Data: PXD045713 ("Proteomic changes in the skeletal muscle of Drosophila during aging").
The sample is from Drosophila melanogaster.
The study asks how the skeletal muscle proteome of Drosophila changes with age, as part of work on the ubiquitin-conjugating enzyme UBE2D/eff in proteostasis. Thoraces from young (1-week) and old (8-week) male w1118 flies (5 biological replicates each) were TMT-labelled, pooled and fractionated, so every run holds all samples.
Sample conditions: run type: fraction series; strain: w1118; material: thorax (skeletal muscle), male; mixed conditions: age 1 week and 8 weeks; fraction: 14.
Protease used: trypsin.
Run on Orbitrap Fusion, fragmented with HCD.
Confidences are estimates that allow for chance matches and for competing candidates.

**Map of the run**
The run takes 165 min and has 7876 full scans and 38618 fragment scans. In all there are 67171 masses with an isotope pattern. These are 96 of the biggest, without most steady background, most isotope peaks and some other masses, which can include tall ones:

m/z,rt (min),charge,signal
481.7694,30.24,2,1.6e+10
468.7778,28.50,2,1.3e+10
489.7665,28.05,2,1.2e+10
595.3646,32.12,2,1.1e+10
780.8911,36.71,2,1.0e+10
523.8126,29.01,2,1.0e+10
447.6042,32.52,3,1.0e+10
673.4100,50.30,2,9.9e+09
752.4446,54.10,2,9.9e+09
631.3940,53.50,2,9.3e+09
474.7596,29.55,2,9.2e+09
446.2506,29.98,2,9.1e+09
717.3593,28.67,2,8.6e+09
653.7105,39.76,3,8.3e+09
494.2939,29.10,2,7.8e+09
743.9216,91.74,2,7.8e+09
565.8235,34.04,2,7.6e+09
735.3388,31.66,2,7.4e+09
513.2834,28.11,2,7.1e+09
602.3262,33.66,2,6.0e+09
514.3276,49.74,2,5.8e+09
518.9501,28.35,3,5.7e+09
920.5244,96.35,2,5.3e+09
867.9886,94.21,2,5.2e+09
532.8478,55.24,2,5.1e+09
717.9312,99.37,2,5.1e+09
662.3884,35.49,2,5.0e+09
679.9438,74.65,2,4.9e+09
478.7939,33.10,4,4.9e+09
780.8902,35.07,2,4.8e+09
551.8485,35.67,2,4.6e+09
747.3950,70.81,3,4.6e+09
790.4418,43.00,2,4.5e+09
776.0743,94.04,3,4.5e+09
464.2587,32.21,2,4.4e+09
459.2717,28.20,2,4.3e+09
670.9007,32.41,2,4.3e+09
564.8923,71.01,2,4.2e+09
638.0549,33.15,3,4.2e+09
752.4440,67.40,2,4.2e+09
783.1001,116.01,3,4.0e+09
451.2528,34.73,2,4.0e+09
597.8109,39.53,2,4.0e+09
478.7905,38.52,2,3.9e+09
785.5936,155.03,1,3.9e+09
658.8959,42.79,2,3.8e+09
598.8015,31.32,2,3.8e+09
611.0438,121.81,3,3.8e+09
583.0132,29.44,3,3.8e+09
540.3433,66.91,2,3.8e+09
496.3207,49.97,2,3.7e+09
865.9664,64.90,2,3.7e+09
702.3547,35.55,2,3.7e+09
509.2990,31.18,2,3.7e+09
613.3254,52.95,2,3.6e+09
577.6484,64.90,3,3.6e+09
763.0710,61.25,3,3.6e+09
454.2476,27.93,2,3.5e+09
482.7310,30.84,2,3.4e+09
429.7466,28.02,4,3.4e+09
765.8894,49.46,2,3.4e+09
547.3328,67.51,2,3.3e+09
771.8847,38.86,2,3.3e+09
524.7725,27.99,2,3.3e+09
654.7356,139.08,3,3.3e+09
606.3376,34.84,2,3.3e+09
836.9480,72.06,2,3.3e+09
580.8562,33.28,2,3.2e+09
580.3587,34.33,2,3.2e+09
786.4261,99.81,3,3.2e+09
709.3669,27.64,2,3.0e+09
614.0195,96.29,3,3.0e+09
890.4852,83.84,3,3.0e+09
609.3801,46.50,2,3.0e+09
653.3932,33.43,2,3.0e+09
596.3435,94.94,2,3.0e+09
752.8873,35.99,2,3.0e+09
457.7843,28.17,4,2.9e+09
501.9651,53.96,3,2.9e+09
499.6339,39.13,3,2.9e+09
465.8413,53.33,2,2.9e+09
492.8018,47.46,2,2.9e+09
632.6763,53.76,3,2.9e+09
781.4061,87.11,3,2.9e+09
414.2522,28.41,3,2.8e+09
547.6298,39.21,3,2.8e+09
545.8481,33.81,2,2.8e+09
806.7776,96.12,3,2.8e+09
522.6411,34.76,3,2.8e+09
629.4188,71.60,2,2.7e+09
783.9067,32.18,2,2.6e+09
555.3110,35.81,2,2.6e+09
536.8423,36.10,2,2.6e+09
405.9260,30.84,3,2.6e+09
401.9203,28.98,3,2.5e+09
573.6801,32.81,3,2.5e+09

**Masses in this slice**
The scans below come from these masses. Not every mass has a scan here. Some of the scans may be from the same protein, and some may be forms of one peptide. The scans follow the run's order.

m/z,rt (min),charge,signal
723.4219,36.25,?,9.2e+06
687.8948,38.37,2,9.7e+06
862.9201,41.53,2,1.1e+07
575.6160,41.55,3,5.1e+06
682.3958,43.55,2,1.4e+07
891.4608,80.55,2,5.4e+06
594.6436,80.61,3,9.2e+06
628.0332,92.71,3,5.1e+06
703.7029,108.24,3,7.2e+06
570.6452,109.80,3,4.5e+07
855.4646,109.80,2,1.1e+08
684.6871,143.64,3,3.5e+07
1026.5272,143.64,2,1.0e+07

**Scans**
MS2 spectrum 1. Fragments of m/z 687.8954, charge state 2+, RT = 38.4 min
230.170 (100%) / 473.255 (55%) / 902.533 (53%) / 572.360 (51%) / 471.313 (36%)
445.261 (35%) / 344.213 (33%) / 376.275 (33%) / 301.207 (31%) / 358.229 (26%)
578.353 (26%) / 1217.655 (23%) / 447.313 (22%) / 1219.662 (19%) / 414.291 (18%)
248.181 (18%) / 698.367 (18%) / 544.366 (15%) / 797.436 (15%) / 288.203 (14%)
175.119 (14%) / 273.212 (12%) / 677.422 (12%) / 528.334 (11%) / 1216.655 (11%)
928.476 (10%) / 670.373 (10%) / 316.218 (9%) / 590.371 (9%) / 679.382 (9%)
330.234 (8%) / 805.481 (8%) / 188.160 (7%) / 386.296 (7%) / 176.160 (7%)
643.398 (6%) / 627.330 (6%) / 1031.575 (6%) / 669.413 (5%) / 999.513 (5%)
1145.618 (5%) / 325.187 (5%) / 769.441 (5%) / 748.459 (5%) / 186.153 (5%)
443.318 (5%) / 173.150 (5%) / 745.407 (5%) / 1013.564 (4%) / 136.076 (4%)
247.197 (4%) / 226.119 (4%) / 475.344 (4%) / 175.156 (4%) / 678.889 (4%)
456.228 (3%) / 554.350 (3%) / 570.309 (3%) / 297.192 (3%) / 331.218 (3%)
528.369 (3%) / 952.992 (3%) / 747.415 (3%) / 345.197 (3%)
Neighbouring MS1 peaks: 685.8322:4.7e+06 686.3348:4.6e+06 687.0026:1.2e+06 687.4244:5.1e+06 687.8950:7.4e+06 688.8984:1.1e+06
Leading candidate: [TMT6plex]-NEPGAVMAK[TMT6plex]
Chance of being right: 99%
Labelled peaks:
230.170 (100%) [tag ion] / 473.255 (55%) [b2] / 902.533 (53%) [y7] / 572.360 (51%) [none] / 471.313 (36%) [none]
445.261 (35%) [a2] / 344.213 (33%) [b1] / 376.275 (33%) [y1] / 301.207 (31%) [none] / 358.229 (26%) [none]
578.353 (26%) [y3] / 1217.655 (23%) [none] / 447.313 (22%) [y2] / 1219.662 (19%) [none] / 414.291 (18%) [none]
248.181 (18%) [none] / 698.367 (18%) [b5] / 544.366 (15%) [none] / 797.436 (15%) [b6] / 288.203 (14%) [none]
175.119 (14%) [none] / 273.212 (12%) [none] / 677.422 (12%) [y4] / 528.334 (11%) [none] / 1216.655 (11%) [none]
928.476 (10%) [b7] / 670.373 (10%) [a5] / 316.218 (9%) [a1] / 590.371 (9%) [none] / 679.382 (9%) [precursor-NH3(2+)]
330.234 (8%) [none] / 805.481 (8%) [y6] / 188.160 (7%) [none] / 386.296 (7%) [none] / 176.160 (7%) [none]
643.398 (6%) [none] / 627.330 (6%) [b4] / 1031.575 (6%) [y8] / 669.413 (5%) [none] / 999.513 (5%) [b8]
1145.618 (5%) [none] / 325.187 (5%) [PGAV internal] / 769.441 (5%) [a6] / 748.459 (5%) [y5] / 186.153 (5%) [none]
443.318 (5%) [none] / 173.150 (5%) [none] / 745.407 (5%) [none] / 1013.564 (4%) [y8-H2O] / 136.076 (4%) [none]
247.197 (4%) [none] / 226.119 (4%) [PGA internal] / 475.344 (4%) [none] / 175.156 (4%) [none] / 678.889 (4%) [precursor-H2O(2+)]
456.228 (3%) [b2-NH3] / 554.350 (3%) [none] / 570.309 (3%) [b3] / 297.192 (3%) [none] / 331.218 (3%) [none]
528.369 (3%) [none] / 952.992 (3%) [none] / 747.415 (3%) [none] / 345.197 (3%) [none]

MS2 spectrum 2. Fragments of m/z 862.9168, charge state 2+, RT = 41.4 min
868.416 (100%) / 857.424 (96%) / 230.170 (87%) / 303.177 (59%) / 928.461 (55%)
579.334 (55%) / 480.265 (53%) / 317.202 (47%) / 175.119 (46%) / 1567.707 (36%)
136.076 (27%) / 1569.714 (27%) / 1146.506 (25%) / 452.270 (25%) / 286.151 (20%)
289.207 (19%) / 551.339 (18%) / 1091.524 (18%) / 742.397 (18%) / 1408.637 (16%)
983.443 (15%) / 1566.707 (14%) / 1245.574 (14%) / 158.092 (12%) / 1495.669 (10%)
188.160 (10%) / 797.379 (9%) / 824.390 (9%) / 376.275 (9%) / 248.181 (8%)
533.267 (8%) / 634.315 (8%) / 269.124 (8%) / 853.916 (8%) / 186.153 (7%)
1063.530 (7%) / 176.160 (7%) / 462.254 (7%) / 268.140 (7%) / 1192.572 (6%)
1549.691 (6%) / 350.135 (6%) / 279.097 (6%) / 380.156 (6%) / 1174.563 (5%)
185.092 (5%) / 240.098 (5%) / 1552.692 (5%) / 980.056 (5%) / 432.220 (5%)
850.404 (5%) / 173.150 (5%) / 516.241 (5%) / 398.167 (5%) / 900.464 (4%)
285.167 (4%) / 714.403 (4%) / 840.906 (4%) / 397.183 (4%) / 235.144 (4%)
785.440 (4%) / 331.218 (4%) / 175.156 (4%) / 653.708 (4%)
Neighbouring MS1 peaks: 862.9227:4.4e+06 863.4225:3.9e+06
Leading candidate: [TMT6plex]-SYVYDAYTTEQR
Chance of being right: 99%
Labelled peaks:
868.416 (100%) [y7] / 857.424 (96%) [b5] / 230.170 (87%) [tag ion] / 303.177 (59%) [y2] / 928.461 (55%) [b6]
579.334 (55%) [b3] / 480.265 (53%) [b2] / 317.202 (47%) [b1] / 175.119 (46%) [y1] / 1567.707 (36%) [none]
136.076 (27%) [immonium Y] / 1569.714 (27%) [none] / 1146.506 (25%) [y9] / 452.270 (25%) [a2] / 286.151 (20%) [y2-NH3]
289.207 (19%) [a1] / 551.339 (18%) [a3] / 1091.524 (18%) [b7] / 742.397 (18%) [b4] / 1408.637 (16%) [y11]
983.443 (15%) [y8] / 1566.707 (14%) [none] / 1245.574 (14%) [y10] / 158.092 (12%) [y1-NH3] / 1495.669 (10%) [none]
188.160 (10%) [none] / 797.379 (9%) [y6] / 824.390 (9%) [none] / 376.275 (9%) [none] / 248.181 (8%) [none]
533.267 (8%) [y4] / 634.315 (8%) [y5] / 269.124 (8%) [none] / 853.916 (8%) [precursor-H2O(2+)] / 186.153 (7%) [none]
1063.530 (7%) [a7] / 176.160 (7%) [none] / 462.254 (7%) [b2-H2O] / 268.140 (7%) [none] / 1192.572 (6%) [b8]
1549.691 (6%) [none] / 350.135 (6%) [YDA internal] / 279.097 (6%) [YD internal] / 380.156 (6%) [none] / 1174.563 (5%) [b8-H2O]
185.092 (5%) [none] / 240.098 (5%) [none] / 1552.692 (5%) [none] / 980.056 (5%) [none] / 432.220 (5%) [y3]
850.404 (5%) [y7-H2O] / 173.150 (5%) [none] / 516.241 (5%) [y4-NH3] / 398.167 (5%) [none] / 900.464 (4%) [a6]
285.167 (4%) [y2-H2O] / 714.403 (4%) [a4] / 840.906 (4%) [none] / 397.183 (4%) [none] / 235.144 (4%) [none]
785.440 (4%) [none] / 331.218 (4%) [none] / 175.156 (4%) [none] / 653.708 (4%) [none]

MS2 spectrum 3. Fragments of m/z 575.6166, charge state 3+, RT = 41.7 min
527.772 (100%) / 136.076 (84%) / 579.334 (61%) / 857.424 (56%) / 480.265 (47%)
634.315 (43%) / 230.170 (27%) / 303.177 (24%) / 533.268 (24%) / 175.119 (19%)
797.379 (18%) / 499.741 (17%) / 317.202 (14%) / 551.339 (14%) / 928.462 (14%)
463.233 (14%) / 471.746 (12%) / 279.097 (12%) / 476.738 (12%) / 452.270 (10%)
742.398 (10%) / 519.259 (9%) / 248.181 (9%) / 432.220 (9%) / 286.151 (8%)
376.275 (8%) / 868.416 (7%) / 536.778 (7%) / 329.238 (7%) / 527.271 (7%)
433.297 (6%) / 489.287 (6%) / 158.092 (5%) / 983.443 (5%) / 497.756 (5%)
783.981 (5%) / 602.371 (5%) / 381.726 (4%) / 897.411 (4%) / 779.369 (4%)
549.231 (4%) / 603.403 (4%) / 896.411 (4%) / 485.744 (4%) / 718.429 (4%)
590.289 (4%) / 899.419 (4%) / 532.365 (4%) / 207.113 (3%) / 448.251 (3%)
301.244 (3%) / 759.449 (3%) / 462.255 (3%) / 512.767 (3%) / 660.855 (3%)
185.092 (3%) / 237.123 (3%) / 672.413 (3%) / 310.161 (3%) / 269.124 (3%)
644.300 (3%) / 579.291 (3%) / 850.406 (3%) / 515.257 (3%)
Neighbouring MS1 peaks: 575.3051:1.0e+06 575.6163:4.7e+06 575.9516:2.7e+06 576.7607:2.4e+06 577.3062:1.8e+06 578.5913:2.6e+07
The same neutral mass as scan 2, in a different charge state and at about the same time. Recurring here: scan 2's y1, y2, y3, y4, y5, y6, y7 and y8.
Leading candidate: [TMT6plex]-SYVYDAYTTEQR
Chance of being right: 99%
Labelled peaks:
527.772 (100%) [none] / 136.076 (84%) [immonium Y] / 579.334 (61%) [b3] / 857.424 (56%) [b5] / 480.265 (47%) [b2]
634.315 (43%) [y5] / 230.170 (27%) [tag ion] / 303.177 (24%) [y2] / 533.268 (24%) [y4] / 175.119 (19%) [y1]
797.379 (18%) [y6] / 499.741 (17%) [none] / 317.202 (14%) [b1] / 551.339 (14%) [a3] / 928.462 (14%) [b6]
463.233 (14%) [none] / 471.746 (12%) [none] / 279.097 (12%) [YD internal] / 476.738 (12%) [none] / 452.270 (10%) [a2]
742.398 (10%) [b4] / 519.259 (9%) [none] / 248.181 (9%) [none] / 432.220 (9%) [y3] / 286.151 (8%) [y2-NH3]
376.275 (8%) [none] / 868.416 (7%) [y7] / 536.778 (7%) [none] / 329.238 (7%) [none] / 527.271 (7%) [none]
433.297 (6%) [none] / 489.287 (6%) [none] / 158.092 (5%) [y1-NH3] / 983.443 (5%) [y8] / 497.756 (5%) [none]
783.981 (5%) [none] / 602.371 (5%) [none] / 381.726 (4%) [none] / 897.411 (4%) [none] / 779.369 (4%) [y6-H2O]
549.231 (4%) [none] / 603.403 (4%) [none] / 896.411 (4%) [none] / 485.744 (4%) [none] / 718.429 (4%) [none]
590.289 (4%) [none] / 899.419 (4%) [none] / 532.365 (4%) [none] / 207.113 (3%) [none] / 448.251 (3%) [none]
301.244 (3%) [none] / 759.449 (3%) [none] / 462.255 (3%) [b2-H2O] / 512.767 (3%) [none] / 660.855 (3%) [none]
185.092 (3%) [none] / 237.123 (3%) [none] / 672.413 (3%) [none] / 310.161 (3%) [none] / 269.124 (3%) [none]
644.300 (3%) [none] / 579.291 (3%) [none] / 850.406 (3%) [y7-H2O] / 515.257 (3%) [y4-H2O]

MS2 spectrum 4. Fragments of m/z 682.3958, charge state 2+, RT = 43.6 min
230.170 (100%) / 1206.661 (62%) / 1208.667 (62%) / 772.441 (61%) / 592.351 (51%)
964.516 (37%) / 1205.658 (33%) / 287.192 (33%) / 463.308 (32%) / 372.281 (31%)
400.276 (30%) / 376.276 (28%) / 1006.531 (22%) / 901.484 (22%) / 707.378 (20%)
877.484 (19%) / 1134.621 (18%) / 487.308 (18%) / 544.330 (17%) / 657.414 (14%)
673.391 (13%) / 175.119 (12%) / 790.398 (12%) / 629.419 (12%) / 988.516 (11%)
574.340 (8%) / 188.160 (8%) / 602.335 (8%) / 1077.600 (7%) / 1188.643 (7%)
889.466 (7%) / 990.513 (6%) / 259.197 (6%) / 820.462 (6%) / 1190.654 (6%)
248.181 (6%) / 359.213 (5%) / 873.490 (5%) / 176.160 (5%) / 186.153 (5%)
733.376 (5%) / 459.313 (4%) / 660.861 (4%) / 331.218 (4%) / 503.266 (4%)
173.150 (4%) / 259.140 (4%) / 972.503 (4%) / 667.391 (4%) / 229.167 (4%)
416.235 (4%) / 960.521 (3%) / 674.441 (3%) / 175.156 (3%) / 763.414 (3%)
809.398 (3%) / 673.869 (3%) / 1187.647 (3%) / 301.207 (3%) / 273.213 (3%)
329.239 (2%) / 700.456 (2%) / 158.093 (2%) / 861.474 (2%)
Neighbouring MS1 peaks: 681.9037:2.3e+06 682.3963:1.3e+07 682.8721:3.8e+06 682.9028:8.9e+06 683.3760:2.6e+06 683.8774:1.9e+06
Leading candidate: [TMT6plex]-GISGLDESK[TMT6plex]
Chance of being right: 99%
Labelled peaks:
230.170 (100%) [tag ion] / 1206.661 (62%) [none] / 1208.667 (62%) [none] / 772.441 (61%) [b6] / 592.351 (51%) [y3]
964.516 (37%) [y7] / 1205.658 (33%) [none] / 287.192 (33%) [b1] / 463.308 (32%) [y2] / 372.281 (31%) [a2]
400.276 (30%) [b2] / 376.276 (28%) [y1] / 1006.531 (22%) [none] / 901.484 (22%) [b7] / 707.378 (20%) [y4]
877.484 (19%) [y6] / 1134.621 (18%) [none] / 487.308 (18%) [b3] / 544.330 (17%) [b4] / 657.414 (14%) [b5]
673.391 (13%) [precursor-H2O(2+)] / 175.119 (12%) [none] / 790.398 (12%) [none] / 629.419 (12%) [a5] / 988.516 (11%) [b8]
574.340 (8%) [y3-H2O] / 188.160 (8%) [none] / 602.335 (8%) [none] / 1077.600 (7%) [y8] / 1188.643 (7%) [none]
889.466 (7%) [none] / 990.513 (6%) [none] / 259.197 (6%) [a1] / 820.462 (6%) [y5] / 1190.654 (6%) [none]
248.181 (6%) [none] / 359.213 (5%) [none] / 873.490 (5%) [a7] / 176.160 (5%) [none] / 186.153 (5%) [none]
733.376 (5%) [none] / 459.313 (4%) [a3] / 660.861 (4%) [none] / 331.218 (4%) [none] / 503.266 (4%) [none]
173.150 (4%) [none] / 259.140 (4%) [none] / 972.503 (4%) [none] / 667.391 (4%) [none] / 229.167 (4%) [none]
416.235 (4%) [none] / 960.521 (3%) [a8] / 674.441 (3%) [none] / 175.156 (3%) [none] / 763.414 (3%) [none]
809.398 (3%) [none] / 673.869 (3%) [none] / 1187.647 (3%) [none] / 301.207 (3%) [none] / 273.213 (3%) [none]
329.239 (2%) [none] / 700.456 (2%) [none] / 158.093 (2%) [none] / 861.474 (2%) [none]

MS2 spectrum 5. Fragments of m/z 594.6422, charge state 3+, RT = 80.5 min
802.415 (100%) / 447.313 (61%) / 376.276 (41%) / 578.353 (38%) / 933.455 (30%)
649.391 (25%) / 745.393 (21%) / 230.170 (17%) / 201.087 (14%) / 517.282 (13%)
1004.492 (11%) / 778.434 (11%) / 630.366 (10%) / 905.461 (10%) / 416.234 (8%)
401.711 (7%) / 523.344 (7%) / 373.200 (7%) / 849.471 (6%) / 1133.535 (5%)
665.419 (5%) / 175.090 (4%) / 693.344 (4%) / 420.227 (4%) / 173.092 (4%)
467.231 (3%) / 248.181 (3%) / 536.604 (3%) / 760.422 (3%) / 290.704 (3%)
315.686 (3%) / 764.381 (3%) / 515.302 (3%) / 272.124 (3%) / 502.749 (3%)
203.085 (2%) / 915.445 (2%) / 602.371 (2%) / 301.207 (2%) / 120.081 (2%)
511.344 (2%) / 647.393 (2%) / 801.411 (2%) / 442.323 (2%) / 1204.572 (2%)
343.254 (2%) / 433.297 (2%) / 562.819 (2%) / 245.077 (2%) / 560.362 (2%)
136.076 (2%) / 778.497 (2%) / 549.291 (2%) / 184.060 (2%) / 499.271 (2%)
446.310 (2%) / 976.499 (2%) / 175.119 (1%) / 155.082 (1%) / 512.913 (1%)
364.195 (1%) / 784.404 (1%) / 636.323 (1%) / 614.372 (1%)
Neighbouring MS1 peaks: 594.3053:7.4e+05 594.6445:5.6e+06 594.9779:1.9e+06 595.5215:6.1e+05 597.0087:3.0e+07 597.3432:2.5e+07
Leading candidate: [TMT6plex]-ADTLDGMAEAMAK[TMT6plex]
Chance of being right: 99%
Labelled peaks:
802.415 (100%) [b6] / 447.313 (61%) [y2] / 376.276 (41%) [y1] / 578.353 (38%) [y3] / 933.455 (30%) [b7]
649.391 (25%) [y4] / 745.393 (21%) [b5] / 230.170 (17%) [tag ion] / 201.087 (14%) [AE internal] / 517.282 (13%) [b3]
1004.492 (11%) [b8] / 778.434 (11%) [y5] / 630.366 (10%) [b4] / 905.461 (10%) [a7] / 416.234 (8%) [b2]
401.711 (7%) [none] / 523.344 (7%) [none] / 373.200 (7%) [none] / 849.471 (6%) [y6] / 1133.535 (5%) [b9]
665.419 (5%) [none] / 175.090 (4%) [MA-CO internal] / 693.344 (4%) [none] / 420.227 (4%) [none] / 173.092 (4%) [AE-CO internal]
467.231 (3%) [none] / 248.181 (3%) [none] / 536.604 (3%) [none] / 760.422 (3%) [y5-H2O] / 290.704 (3%) [none]
315.686 (3%) [none] / 764.381 (3%) [none] / 515.302 (3%) [none] / 272.124 (3%) [AEA internal] / 502.749 (3%) [none]
203.085 (2%) [MA internal] / 915.445 (2%) [b7-H2O] / 602.371 (2%) [a4] / 301.207 (2%) [b1] / 120.081 (2%) [none]
511.344 (2%) [none] / 647.393 (2%) [none] / 801.411 (2%) [none] / 442.323 (2%) [none] / 1204.572 (2%) [b10]
343.254 (2%) [none] / 433.297 (2%) [none] / 562.819 (2%) [none] / 245.077 (2%) [none] / 560.362 (2%) [none]
136.076 (2%) [none] / 778.497 (2%) [none] / 549.291 (2%) [none] / 184.060 (2%) [none] / 499.271 (2%) [b3-H2O]
446.310 (2%) [none] / 976.499 (2%) [a8] / 175.119 (1%) [none] / 155.082 (1%) [none] / 512.913 (1%) [none]
364.195 (1%) [none] / 784.404 (1%) [b6-H2O] / 636.323 (1%) [none] / 614.372 (1%) [none]

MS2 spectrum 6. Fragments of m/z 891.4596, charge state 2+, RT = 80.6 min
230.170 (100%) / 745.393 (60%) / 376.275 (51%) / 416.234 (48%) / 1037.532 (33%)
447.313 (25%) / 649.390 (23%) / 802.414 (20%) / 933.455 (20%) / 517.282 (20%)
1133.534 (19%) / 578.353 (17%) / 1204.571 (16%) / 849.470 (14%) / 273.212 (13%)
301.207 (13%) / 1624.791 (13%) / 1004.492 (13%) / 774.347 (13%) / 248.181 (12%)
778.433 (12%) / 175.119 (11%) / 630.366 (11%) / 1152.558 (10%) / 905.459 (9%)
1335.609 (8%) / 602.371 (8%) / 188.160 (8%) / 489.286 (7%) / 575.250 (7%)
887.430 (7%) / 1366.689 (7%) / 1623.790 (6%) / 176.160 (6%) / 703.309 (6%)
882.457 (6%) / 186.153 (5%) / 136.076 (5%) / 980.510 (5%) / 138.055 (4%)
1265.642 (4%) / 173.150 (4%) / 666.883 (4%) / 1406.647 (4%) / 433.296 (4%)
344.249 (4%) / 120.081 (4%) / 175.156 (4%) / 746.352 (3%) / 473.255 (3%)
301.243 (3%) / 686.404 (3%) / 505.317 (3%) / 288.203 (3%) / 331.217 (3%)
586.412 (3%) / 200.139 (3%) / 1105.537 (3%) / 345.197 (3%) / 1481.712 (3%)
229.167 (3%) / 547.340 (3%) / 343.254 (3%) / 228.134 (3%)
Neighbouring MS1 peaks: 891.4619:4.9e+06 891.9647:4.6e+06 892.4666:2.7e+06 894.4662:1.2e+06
Same neutral mass as scan 5, at another charge and at about the same time. The peaks in common include that scan's b9, b10, y1, y2, y3, y4, y5 and y6.
Leading candidate: [TMT6plex]-ADTLDGMAEAMAK[TMT6plex]
Chance of being right: 99%
Labelled peaks:
230.170 (100%) [tag ion] / 745.393 (60%) [b5] / 376.275 (51%) [y1] / 416.234 (48%) [b2] / 1037.532 (33%) [y8]
447.313 (25%) [y2] / 649.390 (23%) [y4] / 802.414 (20%) [b6] / 933.455 (20%) [b7] / 517.282 (20%) [b3]
1133.534 (19%) [b9] / 578.353 (17%) [y3] / 1204.571 (16%) [b10] / 849.470 (14%) [y6] / 273.212 (13%) [a1]
301.207 (13%) [b1] / 1624.791 (13%) [none] / 1004.492 (13%) [b8] / 774.347 (13%) [none] / 248.181 (12%) [none]
778.433 (12%) [y5] / 175.119 (11%) [none] / 630.366 (11%) [b4] / 1152.558 (10%) [y9] / 905.459 (9%) [a7]
1335.609 (8%) [b11] / 602.371 (8%) [a4] / 188.160 (8%) [none] / 489.286 (7%) [a3] / 575.250 (7%) [none]
887.430 (7%) [none] / 1366.689 (7%) [y11] / 1623.790 (6%) [none] / 176.160 (6%) [none] / 703.309 (6%) [none]
882.457 (6%) [precursor-H2O(2+)] / 186.153 (5%) [none] / 136.076 (5%) [none] / 980.510 (5%) [y7] / 138.055 (4%) [none]
1265.642 (4%) [y10] / 173.150 (4%) [none] / 666.883 (4%) [none] / 1406.647 (4%) [b12] / 433.296 (4%) [none]
344.249 (4%) [none] / 120.081 (4%) [none] / 175.156 (4%) [none] / 746.352 (3%) [none] / 473.255 (3%) [none]
301.243 (3%) [none] / 686.404 (3%) [none] / 505.317 (3%) [none] / 288.203 (3%) [none] / 331.217 (3%) [none]
586.412 (3%) [none] / 200.139 (3%) [none] / 1105.537 (3%) [a9] / 345.197 (3%) [none] / 1481.712 (3%) [y12]
229.167 (3%) [none] / 547.340 (3%) [none] / 343.254 (3%) [none] / 228.134 (3%) [none]

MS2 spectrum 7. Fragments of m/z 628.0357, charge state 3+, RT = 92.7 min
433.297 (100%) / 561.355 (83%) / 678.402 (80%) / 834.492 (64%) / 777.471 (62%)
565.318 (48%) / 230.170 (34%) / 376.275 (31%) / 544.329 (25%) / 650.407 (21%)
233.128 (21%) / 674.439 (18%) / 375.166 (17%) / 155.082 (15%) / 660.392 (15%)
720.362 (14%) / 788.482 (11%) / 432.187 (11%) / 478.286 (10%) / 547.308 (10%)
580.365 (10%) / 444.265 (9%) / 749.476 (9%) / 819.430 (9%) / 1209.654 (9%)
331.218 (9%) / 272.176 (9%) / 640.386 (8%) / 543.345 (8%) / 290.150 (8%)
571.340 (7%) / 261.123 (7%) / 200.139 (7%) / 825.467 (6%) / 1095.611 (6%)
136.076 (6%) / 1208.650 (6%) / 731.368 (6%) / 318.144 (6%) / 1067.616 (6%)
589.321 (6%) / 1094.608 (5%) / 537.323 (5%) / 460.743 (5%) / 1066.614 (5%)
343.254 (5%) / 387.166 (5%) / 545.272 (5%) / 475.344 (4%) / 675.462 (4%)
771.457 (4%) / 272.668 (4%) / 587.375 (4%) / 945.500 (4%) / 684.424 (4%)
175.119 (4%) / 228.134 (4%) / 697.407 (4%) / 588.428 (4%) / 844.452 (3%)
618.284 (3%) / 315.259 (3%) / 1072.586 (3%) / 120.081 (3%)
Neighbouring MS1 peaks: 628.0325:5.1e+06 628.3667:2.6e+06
Leading candidate: [TMT6plex]-TFSLVGPYNIQGK[TMT6plex]
Chance of being right: 99%
Labelled peaks:
433.297 (100%) [y2] / 561.355 (83%) [y3] / 678.402 (80%) [b4] / 834.492 (64%) [b6] / 777.471 (62%) [b5]
565.318 (48%) [b3] / 230.170 (34%) [tag ion] / 376.275 (31%) [y1] / 544.329 (25%) [y3-NH3] / 650.407 (21%) [a4]
233.128 (21%) [PY-CO internal] / 674.439 (18%) [y4] / 375.166 (17%) [PYN internal] / 155.082 (15%) [GP internal] / 660.392 (15%) [b4-H2O]
720.362 (14%) [none] / 788.482 (11%) [y5] / 432.187 (11%) [GPYN internal] / 478.286 (10%) [b2] / 547.308 (10%) [b3-H2O]
580.365 (10%) [none] / 444.265 (9%) [none] / 749.476 (9%) [a5] / 819.430 (9%) [none] / 1209.654 (9%) [b9 isotope]
331.218 (9%) [b1] / 272.176 (9%) [none] / 640.386 (8%) [none] / 543.345 (8%) [y3-H2O] / 290.150 (8%) [none]
571.340 (7%) [none] / 261.123 (7%) [PY internal] / 200.139 (7%) [NI-CO internal] / 825.467 (6%) [none] / 1095.611 (6%) [b8 isotope]
136.076 (6%) [immonium Y] / 1208.650 (6%) [b9] / 731.368 (6%) [none] / 318.144 (6%) [GPY internal] / 1067.616 (6%) [a8 isotope]
589.321 (6%) [none] / 1094.608 (5%) [b8] / 537.323 (5%) [a3] / 460.743 (5%) [none] / 1066.614 (5%) [a8]
343.254 (5%) [none] / 387.166 (5%) [none] / 545.272 (5%) [none] / 475.344 (4%) [none] / 675.462 (4%) [none]
771.457 (4%) [y5-NH3] / 272.668 (4%) [y3-NH3(2+)] / 587.375 (4%) [none] / 945.500 (4%) [none] / 684.424 (4%) [none]
175.119 (4%) [none] / 228.134 (4%) [NI internal] / 697.407 (4%) [none] / 588.428 (4%) [none] / 844.452 (3%) [none]
618.284 (3%) [none] / 315.259 (3%) [none] / 1072.586 (3%) [none] / 120.081 (3%) [immonium F]

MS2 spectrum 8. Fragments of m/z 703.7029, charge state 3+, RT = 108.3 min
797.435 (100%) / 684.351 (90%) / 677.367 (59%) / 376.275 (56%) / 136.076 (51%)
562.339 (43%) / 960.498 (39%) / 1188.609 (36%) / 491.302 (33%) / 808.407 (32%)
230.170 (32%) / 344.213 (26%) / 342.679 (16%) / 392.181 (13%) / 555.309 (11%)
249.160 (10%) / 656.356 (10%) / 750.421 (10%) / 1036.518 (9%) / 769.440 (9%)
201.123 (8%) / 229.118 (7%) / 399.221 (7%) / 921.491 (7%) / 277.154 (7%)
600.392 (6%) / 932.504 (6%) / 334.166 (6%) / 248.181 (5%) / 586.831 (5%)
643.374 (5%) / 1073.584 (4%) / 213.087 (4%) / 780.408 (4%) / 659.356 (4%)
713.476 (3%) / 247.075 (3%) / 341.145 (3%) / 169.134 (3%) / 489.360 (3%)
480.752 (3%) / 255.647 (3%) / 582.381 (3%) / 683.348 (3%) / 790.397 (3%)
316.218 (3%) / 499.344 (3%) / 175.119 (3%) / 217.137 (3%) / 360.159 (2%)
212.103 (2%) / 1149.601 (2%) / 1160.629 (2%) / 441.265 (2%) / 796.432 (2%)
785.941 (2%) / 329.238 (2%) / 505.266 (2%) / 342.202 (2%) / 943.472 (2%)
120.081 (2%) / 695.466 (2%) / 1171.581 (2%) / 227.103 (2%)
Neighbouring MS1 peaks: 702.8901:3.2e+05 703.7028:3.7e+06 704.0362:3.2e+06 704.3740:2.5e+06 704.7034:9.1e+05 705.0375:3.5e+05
Leading candidate: [TMT6plex]-NPNELYLDLMDADK[TMT6plex]
Chance of being right: 99%
Labelled peaks:
797.435 (100%) [b5] / 684.351 (90%) [b4] / 677.367 (59%) [y4] / 376.275 (56%) [y1] / 136.076 (51%) [immonium Y]
562.339 (43%) [y3] / 960.498 (39%) [b6] / 1188.609 (36%) [b8] / 491.302 (33%) [y2] / 808.407 (32%) [y5]
230.170 (32%) [tag ion] / 344.213 (26%) [b1] / 342.679 (16%) [none] / 392.181 (13%) [YLD internal] / 555.309 (11%) [b3]
249.160 (10%) [LY-CO internal] / 656.356 (10%) [a4] / 750.421 (10%) [none] / 1036.518 (9%) [y7] / 769.440 (9%) [a5]
201.123 (8%) [LD-CO internal] / 229.118 (7%) [LD internal] / 399.221 (7%) [none] / 921.491 (7%) [y6] / 277.154 (7%) [LY internal]
600.392 (6%) [none] / 932.504 (6%) [a6] / 334.166 (6%) [none] / 248.181 (5%) [none] / 586.831 (5%) [none]
643.374 (5%) [none] / 1073.584 (4%) [b7] / 213.087 (4%) [none] / 780.408 (4%) [b5-NH3] / 659.356 (4%) [y4-H2O]
713.476 (3%) [none] / 247.075 (3%) [MD internal] / 341.145 (3%) [PNE internal] / 169.134 (3%) [none] / 489.360 (3%) [none]
480.752 (3%) [none] / 255.647 (3%) [none] / 582.381 (3%) [none] / 683.348 (3%) [none] / 790.397 (3%) [y5-H2O]
316.218 (3%) [a1] / 499.344 (3%) [none] / 175.119 (3%) [none] / 217.137 (3%) [none] / 360.159 (2%) [DLM internal]
212.103 (2%) [PN internal] / 1149.601 (2%) [y8] / 1160.629 (2%) [none] / 441.265 (2%) [b2] / 796.432 (2%) [none]
785.941 (2%) [none] / 329.238 (2%) [none] / 505.266 (2%) [LYLD internal] / 342.202 (2%) [LDL internal] / 943.472 (2%) [b6-NH3]
120.081 (2%) [none] / 695.466 (2%) [none] / 1171.581 (2%) [b8-NH3] / 227.103 (2%) [none]

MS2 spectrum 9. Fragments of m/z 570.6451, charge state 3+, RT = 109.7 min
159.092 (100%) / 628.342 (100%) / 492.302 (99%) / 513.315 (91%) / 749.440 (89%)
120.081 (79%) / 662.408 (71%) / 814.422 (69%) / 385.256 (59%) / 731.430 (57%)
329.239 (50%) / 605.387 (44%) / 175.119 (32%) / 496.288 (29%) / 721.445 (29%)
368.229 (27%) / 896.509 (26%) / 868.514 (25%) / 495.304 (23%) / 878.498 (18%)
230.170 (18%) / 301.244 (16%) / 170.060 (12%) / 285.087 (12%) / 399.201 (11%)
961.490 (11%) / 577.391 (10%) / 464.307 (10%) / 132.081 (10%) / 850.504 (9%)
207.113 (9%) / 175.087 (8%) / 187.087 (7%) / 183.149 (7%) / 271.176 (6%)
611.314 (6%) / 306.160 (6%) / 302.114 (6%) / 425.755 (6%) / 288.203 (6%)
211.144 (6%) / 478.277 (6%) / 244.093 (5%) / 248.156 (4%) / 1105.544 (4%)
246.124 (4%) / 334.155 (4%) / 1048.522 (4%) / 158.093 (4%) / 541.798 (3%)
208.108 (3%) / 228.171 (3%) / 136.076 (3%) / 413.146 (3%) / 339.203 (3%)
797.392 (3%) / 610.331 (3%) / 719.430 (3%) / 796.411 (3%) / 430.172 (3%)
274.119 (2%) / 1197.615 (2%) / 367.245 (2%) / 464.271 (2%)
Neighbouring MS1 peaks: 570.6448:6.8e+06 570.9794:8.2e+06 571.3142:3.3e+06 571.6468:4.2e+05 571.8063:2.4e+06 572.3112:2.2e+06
Leading candidate: [TMT6plex]-VYIGSFWDQPLR
Chance of being right: 99%
Labelled peaks:
159.092 (100%) [immonium W] / 628.342 (100%) [y5] / 492.302 (99%) [b2] / 513.315 (91%) [y4] / 749.440 (89%) [b5]
120.081 (79%) [immonium F] / 662.408 (71%) [b4] / 814.422 (69%) [y6] / 385.256 (59%) [y3] / 731.430 (57%) [b5-H2O]
329.239 (50%) [b1] / 605.387 (44%) [b3] / 175.119 (32%) [y1] / 496.288 (29%) [y4-NH3] / 721.445 (29%) [a5]
368.229 (27%) [y3-NH3] / 896.509 (26%) [b6] / 868.514 (25%) [a6] / 495.304 (23%) [y4-H2O] / 878.498 (18%) [b6-H2O]
230.170 (18%) [tag ion] / 301.244 (16%) [a1] / 170.060 (12%) [none] / 285.087 (12%) [none] / 399.201 (11%) [y6-NH3(2+)]
961.490 (11%) [y7] / 577.391 (10%) [a3] / 464.307 (10%) [a2] / 132.081 (10%) [none] / 850.504 (9%) [none]
207.113 (9%) [none] / 175.087 (8%) [none] / 187.087 (7%) [none] / 183.149 (7%) [PL-CO internal] / 271.176 (6%) [y2-NH3]
611.314 (6%) [y5-NH3] / 306.160 (6%) [y5-NH3(2+)] / 302.114 (6%) [WD internal] / 425.755 (6%) [none] / 288.203 (6%) [y2]
211.144 (6%) [PL internal] / 478.277 (6%) [none] / 244.093 (5%) [DQ internal] / 248.156 (4%) [none] / 1105.544 (4%) [y9]
246.124 (4%) [none] / 334.155 (4%) [FW internal] / 1048.522 (4%) [y8] / 158.093 (4%) [y1-NH3] / 541.798 (3%) [none]
208.108 (3%) [none] / 228.171 (3%) [none] / 136.076 (3%) [immonium Y] / 413.146 (3%) [none] / 339.203 (3%) [QPL internal]
797.392 (3%) [y6-NH3] / 610.331 (3%) [y5-H2O] / 719.430 (3%) [none] / 796.411 (3%) [y6-H2O] / 430.172 (3%) [WDQ internal]
274.119 (2%) [WD-CO internal] / 1197.615 (2%) [b8] / 367.245 (2%) [y3-H2O] / 464.271 (2%) [none]

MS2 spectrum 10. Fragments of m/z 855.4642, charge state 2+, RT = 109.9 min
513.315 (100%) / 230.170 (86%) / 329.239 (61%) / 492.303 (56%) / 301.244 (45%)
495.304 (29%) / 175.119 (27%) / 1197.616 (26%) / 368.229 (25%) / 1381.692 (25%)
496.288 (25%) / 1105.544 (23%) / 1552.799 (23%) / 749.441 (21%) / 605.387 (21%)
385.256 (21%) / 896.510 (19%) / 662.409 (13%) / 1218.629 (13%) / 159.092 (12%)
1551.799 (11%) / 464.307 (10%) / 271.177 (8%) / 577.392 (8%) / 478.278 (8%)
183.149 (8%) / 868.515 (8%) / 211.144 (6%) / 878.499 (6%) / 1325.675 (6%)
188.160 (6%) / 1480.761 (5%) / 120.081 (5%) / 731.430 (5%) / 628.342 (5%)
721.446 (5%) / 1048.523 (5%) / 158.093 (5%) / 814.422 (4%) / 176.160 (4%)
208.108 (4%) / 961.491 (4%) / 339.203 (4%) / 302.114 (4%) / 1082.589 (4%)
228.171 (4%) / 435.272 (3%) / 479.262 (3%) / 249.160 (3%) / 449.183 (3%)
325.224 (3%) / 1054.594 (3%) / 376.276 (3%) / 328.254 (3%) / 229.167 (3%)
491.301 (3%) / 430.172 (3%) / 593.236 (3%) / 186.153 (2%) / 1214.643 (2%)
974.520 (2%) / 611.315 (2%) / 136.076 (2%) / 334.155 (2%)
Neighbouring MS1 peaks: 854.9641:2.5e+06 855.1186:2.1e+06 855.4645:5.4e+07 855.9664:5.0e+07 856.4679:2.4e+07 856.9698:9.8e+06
The same neutral mass as scan 9, in a different charge state and at about the same time. Recurring here: scan 9's y1, y3, y4, y5, y6, y7, y8 and y9.
Leading candidate: [TMT6plex]-VYIGSFWDQPLR
Chance of being right: 99%
Labelled peaks:
513.315 (100%) [y4] / 230.170 (86%) [tag ion] / 329.239 (61%) [b1] / 492.303 (56%) [b2] / 301.244 (45%) [a1]
495.304 (29%) [y4-H2O] / 175.119 (27%) [y1] / 1197.616 (26%) [b8] / 368.229 (25%) [y3-NH3] / 1381.692 (25%) [y11]
496.288 (25%) [y4-NH3] / 1105.544 (23%) [y9] / 1552.799 (23%) [none] / 749.441 (21%) [b5] / 605.387 (21%) [b3]
385.256 (21%) [y3] / 896.510 (19%) [b6] / 662.409 (13%) [b4] / 1218.629 (13%) [y10] / 159.092 (12%) [immonium W]
1551.799 (11%) [none] / 464.307 (10%) [a2] / 271.177 (8%) [y2-NH3] / 577.392 (8%) [a3] / 478.278 (8%) [none]
183.149 (8%) [PL-CO internal] / 868.515 (8%) [a6] / 211.144 (6%) [PL internal] / 878.499 (6%) [b6-H2O] / 1325.675 (6%) [b9]
188.160 (6%) [none] / 1480.761 (5%) [none] / 120.081 (5%) [immonium F] / 731.430 (5%) [b5-H2O] / 628.342 (5%) [y5]
721.446 (5%) [a5] / 1048.523 (5%) [y8] / 158.093 (5%) [y1-NH3] / 814.422 (4%) [y6] / 176.160 (4%) [none]
208.108 (4%) [none] / 961.491 (4%) [y7] / 339.203 (4%) [QPL internal] / 302.114 (4%) [WD internal] / 1082.589 (4%) [b7]
228.171 (4%) [none] / 435.272 (3%) [none] / 479.262 (3%) [none] / 249.160 (3%) [none] / 449.183 (3%) [FWD internal]
325.224 (3%) [none] / 1054.594 (3%) [a7] / 376.276 (3%) [none] / 328.254 (3%) [none] / 229.167 (3%) [none]
491.301 (3%) [none] / 430.172 (3%) [WDQ internal] / 593.236 (3%) [none] / 186.153 (2%) [none] / 1214.643 (2%) [none]
974.520 (2%) [none] / 611.315 (2%) [y5-NH3] / 136.076 (2%) [immonium Y] / 334.155 (2%) [FW internal]

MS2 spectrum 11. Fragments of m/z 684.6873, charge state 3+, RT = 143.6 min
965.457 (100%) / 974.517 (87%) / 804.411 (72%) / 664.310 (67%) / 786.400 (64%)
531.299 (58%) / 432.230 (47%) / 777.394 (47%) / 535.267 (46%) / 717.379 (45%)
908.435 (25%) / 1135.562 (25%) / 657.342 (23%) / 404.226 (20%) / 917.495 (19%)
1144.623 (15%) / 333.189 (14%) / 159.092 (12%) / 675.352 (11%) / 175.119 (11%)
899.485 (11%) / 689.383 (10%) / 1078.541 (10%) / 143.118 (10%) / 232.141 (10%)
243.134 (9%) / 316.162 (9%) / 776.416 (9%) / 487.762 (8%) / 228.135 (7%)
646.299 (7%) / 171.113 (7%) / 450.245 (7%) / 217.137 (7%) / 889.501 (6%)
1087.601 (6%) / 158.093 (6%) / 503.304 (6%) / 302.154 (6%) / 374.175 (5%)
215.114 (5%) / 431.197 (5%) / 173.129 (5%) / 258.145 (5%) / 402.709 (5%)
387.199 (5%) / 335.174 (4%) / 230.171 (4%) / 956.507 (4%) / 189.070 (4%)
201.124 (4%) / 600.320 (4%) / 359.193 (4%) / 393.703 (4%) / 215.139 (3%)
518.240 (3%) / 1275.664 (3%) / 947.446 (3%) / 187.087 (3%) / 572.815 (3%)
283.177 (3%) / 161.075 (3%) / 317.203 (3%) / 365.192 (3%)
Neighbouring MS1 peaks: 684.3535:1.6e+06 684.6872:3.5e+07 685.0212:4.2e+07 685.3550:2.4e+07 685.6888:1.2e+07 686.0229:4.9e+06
Leading candidate: [TMT6plex]-SDVWSLGIGMIEMATGR
Chance of being right: 99%
Labelled peaks:
965.457 (100%) [y9] / 974.517 (87%) [b7] / 804.411 (72%) [b5] / 664.310 (67%) [y6] / 786.400 (64%) [b5-H2O]
531.299 (58%) [b3] / 432.230 (47%) [b2] / 777.394 (47%) [y7] / 535.267 (46%) [y5] / 717.379 (45%) [b4]
908.435 (25%) [y8] / 1135.562 (25%) [y11] / 657.342 (23%) [none] / 404.226 (20%) [y4] / 917.495 (19%) [b6]
1144.623 (15%) [b9] / 333.189 (14%) [y3] / 159.092 (12%) [immonium W] / 675.352 (11%) [none] / 175.119 (11%) [y1]
899.485 (11%) [b6-H2O] / 689.383 (10%) [a4] / 1078.541 (10%) [y10] / 143.118 (10%) [LG-CO internal] / 232.141 (10%) [y2]
243.134 (9%) [IE internal] / 316.162 (9%) [y3-NH3] / 776.416 (9%) [a5] / 487.762 (8%) [none] / 228.135 (7%) [GIG internal]
646.299 (7%) [y6-H2O] / 171.113 (7%) [LG internal] / 450.245 (7%) [none] / 217.137 (7%) [none] / 889.501 (6%) [a6]
1087.601 (6%) [b8] / 158.093 (6%) [y1-NH3] / 503.304 (6%) [a3] / 302.154 (6%) [IGM internal] / 374.175 (5%) [MIE internal]
215.114 (5%) [y2-NH3] / 431.197 (5%) [GMIE internal] / 173.129 (5%) [SL-CO internal] / 258.145 (5%) [SLG internal] / 402.709 (5%) [none]
387.199 (5%) [y4-NH3] / 335.174 (4%) [none] / 230.171 (4%) [tag ion] / 956.507 (4%) [b7-H2O] / 189.070 (4%) [GM internal]
201.124 (4%) [SL internal] / 600.320 (4%) [none] / 359.193 (4%) [none] / 393.703 (4%) [none] / 215.139 (3%) [IE-CO internal]
518.240 (3%) [y5-NH3] / 1275.664 (3%) [b10] / 947.446 (3%) [y9-H2O] / 187.087 (3%) [none] / 572.815 (3%) [none]
283.177 (3%) [none] / 161.075 (3%) [GM-CO internal] / 317.203 (3%) [b1] / 365.192 (3%) [none]

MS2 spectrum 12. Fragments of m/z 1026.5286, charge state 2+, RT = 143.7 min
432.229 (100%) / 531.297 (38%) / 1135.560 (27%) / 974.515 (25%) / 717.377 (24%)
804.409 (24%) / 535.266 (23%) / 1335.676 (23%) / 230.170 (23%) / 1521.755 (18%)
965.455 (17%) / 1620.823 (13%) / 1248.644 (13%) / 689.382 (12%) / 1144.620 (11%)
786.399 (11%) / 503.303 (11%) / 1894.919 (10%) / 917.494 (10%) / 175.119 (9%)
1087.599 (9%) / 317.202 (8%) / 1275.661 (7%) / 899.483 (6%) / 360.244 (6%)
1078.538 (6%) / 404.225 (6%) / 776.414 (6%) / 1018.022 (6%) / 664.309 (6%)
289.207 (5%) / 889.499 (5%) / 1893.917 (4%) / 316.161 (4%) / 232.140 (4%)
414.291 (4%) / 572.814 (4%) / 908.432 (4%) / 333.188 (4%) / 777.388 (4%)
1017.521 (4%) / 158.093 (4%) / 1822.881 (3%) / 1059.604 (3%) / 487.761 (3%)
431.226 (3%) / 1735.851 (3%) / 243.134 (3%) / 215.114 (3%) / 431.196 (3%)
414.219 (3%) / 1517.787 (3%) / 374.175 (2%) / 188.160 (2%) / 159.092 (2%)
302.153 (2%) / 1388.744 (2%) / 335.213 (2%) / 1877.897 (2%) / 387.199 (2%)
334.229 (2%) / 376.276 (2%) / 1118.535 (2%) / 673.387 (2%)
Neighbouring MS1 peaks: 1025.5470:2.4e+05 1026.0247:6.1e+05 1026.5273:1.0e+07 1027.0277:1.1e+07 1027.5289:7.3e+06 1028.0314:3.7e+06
Same neutral mass as scan 11, at another charge and at about the same time. Recurring here: scan 11's y4, y5, y6, y7, y8, y9, y10 and y11.
Leading candidate: [TMT6plex]-SDVWSLGIGMIEMATGR
Chance of being right: 99%
Labelled peaks:
432.229 (100%) [b2] / 531.297 (38%) [b3] / 1135.560 (27%) [y11] / 974.515 (25%) [b7] / 717.377 (24%) [b4]
804.409 (24%) [b5] / 535.266 (23%) [y5] / 1335.676 (23%) [y13] / 230.170 (23%) [tag ion] / 1521.755 (18%) [y14]
965.455 (17%) [y9] / 1620.823 (13%) [y15] / 1248.644 (13%) [y12] / 689.382 (12%) [a4] / 1144.620 (11%) [b9]
786.399 (11%) [b5-H2O] / 503.303 (11%) [a3] / 1894.919 (10%) [none] / 917.494 (10%) [b6] / 175.119 (9%) [y1]
1087.599 (9%) [b8] / 317.202 (8%) [b1] / 1275.661 (7%) [b10] / 899.483 (6%) [b6-H2O] / 360.244 (6%) [none]
1078.538 (6%) [y10] / 404.225 (6%) [y4] / 776.414 (6%) [a5] / 1018.022 (6%) [precursor-NH3(2+)] / 664.309 (6%) [y6]
289.207 (5%) [a1] / 889.499 (5%) [a6] / 1893.917 (4%) [none] / 316.161 (4%) [y3-NH3] / 232.140 (4%) [y2]
414.291 (4%) [none] / 572.814 (4%) [none] / 908.432 (4%) [y8] / 333.188 (4%) [y3] / 777.388 (4%) [y7]
1017.521 (4%) [precursor-H2O(2+)] / 158.093 (4%) [y1-NH3] / 1822.881 (3%) [none] / 1059.604 (3%) [a8] / 487.761 (3%) [none]
431.226 (3%) [none] / 1735.851 (3%) [y16] / 243.134 (3%) [IE internal] / 215.114 (3%) [y2-NH3] / 431.196 (3%) [GMIE internal]
414.219 (3%) [b2-H2O] / 1517.787 (3%) [b12] / 374.175 (2%) [MIE internal] / 188.160 (2%) [none] / 159.092 (2%) [immonium W]
302.153 (2%) [IGM internal] / 1388.744 (2%) [b11] / 335.213 (2%) [none] / 1877.897 (2%) [none] / 387.199 (2%) [y4-NH3]
334.229 (2%) [none] / 376.276 (2%) [none] / 1118.535 (2%) [y11-NH3] / 673.387 (2%) [none]

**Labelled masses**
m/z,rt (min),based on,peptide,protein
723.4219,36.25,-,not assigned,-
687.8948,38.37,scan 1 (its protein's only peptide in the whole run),[TMT6plex]-NEPGAVMAK[TMT6plex],"Uncharacterized protein, isoform G (A0A0B4KFY8) (rests on one peptide)"
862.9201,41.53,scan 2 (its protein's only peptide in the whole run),[TMT6plex]-SYVYDAYTTEQR,GH28721p (Q9VW00) (rests on one peptide)
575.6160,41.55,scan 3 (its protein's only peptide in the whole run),[TMT6plex]-SYVYDAYTTEQR,GH28721p (Q9VW00) (rests on one peptide)
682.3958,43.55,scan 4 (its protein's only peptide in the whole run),[TMT6plex]-GISGLDESK[TMT6plex],NADPH-dependent diflavin oxidoreductase 1 (D0IQG3) (rests on one peptide)
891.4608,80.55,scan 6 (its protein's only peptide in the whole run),[TMT6plex]-ADTLDGMAEAMAK[TMT6plex],Ltn1 (rests on one peptide)
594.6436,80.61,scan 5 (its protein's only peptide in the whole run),[TMT6plex]-ADTLDGMAEAMAK[TMT6plex],Ltn1 (rests on one peptide)
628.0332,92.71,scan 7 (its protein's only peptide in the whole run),[TMT6plex]-TFSLVGPYNIQGK[TMT6plex],to (rests on one peptide)
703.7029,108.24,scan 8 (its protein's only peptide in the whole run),[TMT6plex]-NPNELYLDLMDADK[TMT6plex],cora (rests on one peptide)
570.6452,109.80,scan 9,[TMT6plex]-VYIGSFWDQPLR,Past1
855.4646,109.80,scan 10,[TMT6plex]-VYIGSFWDQPLR,Past1
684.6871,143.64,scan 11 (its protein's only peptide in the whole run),[TMT6plex]-SDVWSLGIGMIEMATGR,lic (rests on one peptide)
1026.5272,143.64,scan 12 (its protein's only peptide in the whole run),[TMT6plex]-SDVWSLGIGMIEMATGR,lic (rests on one peptide)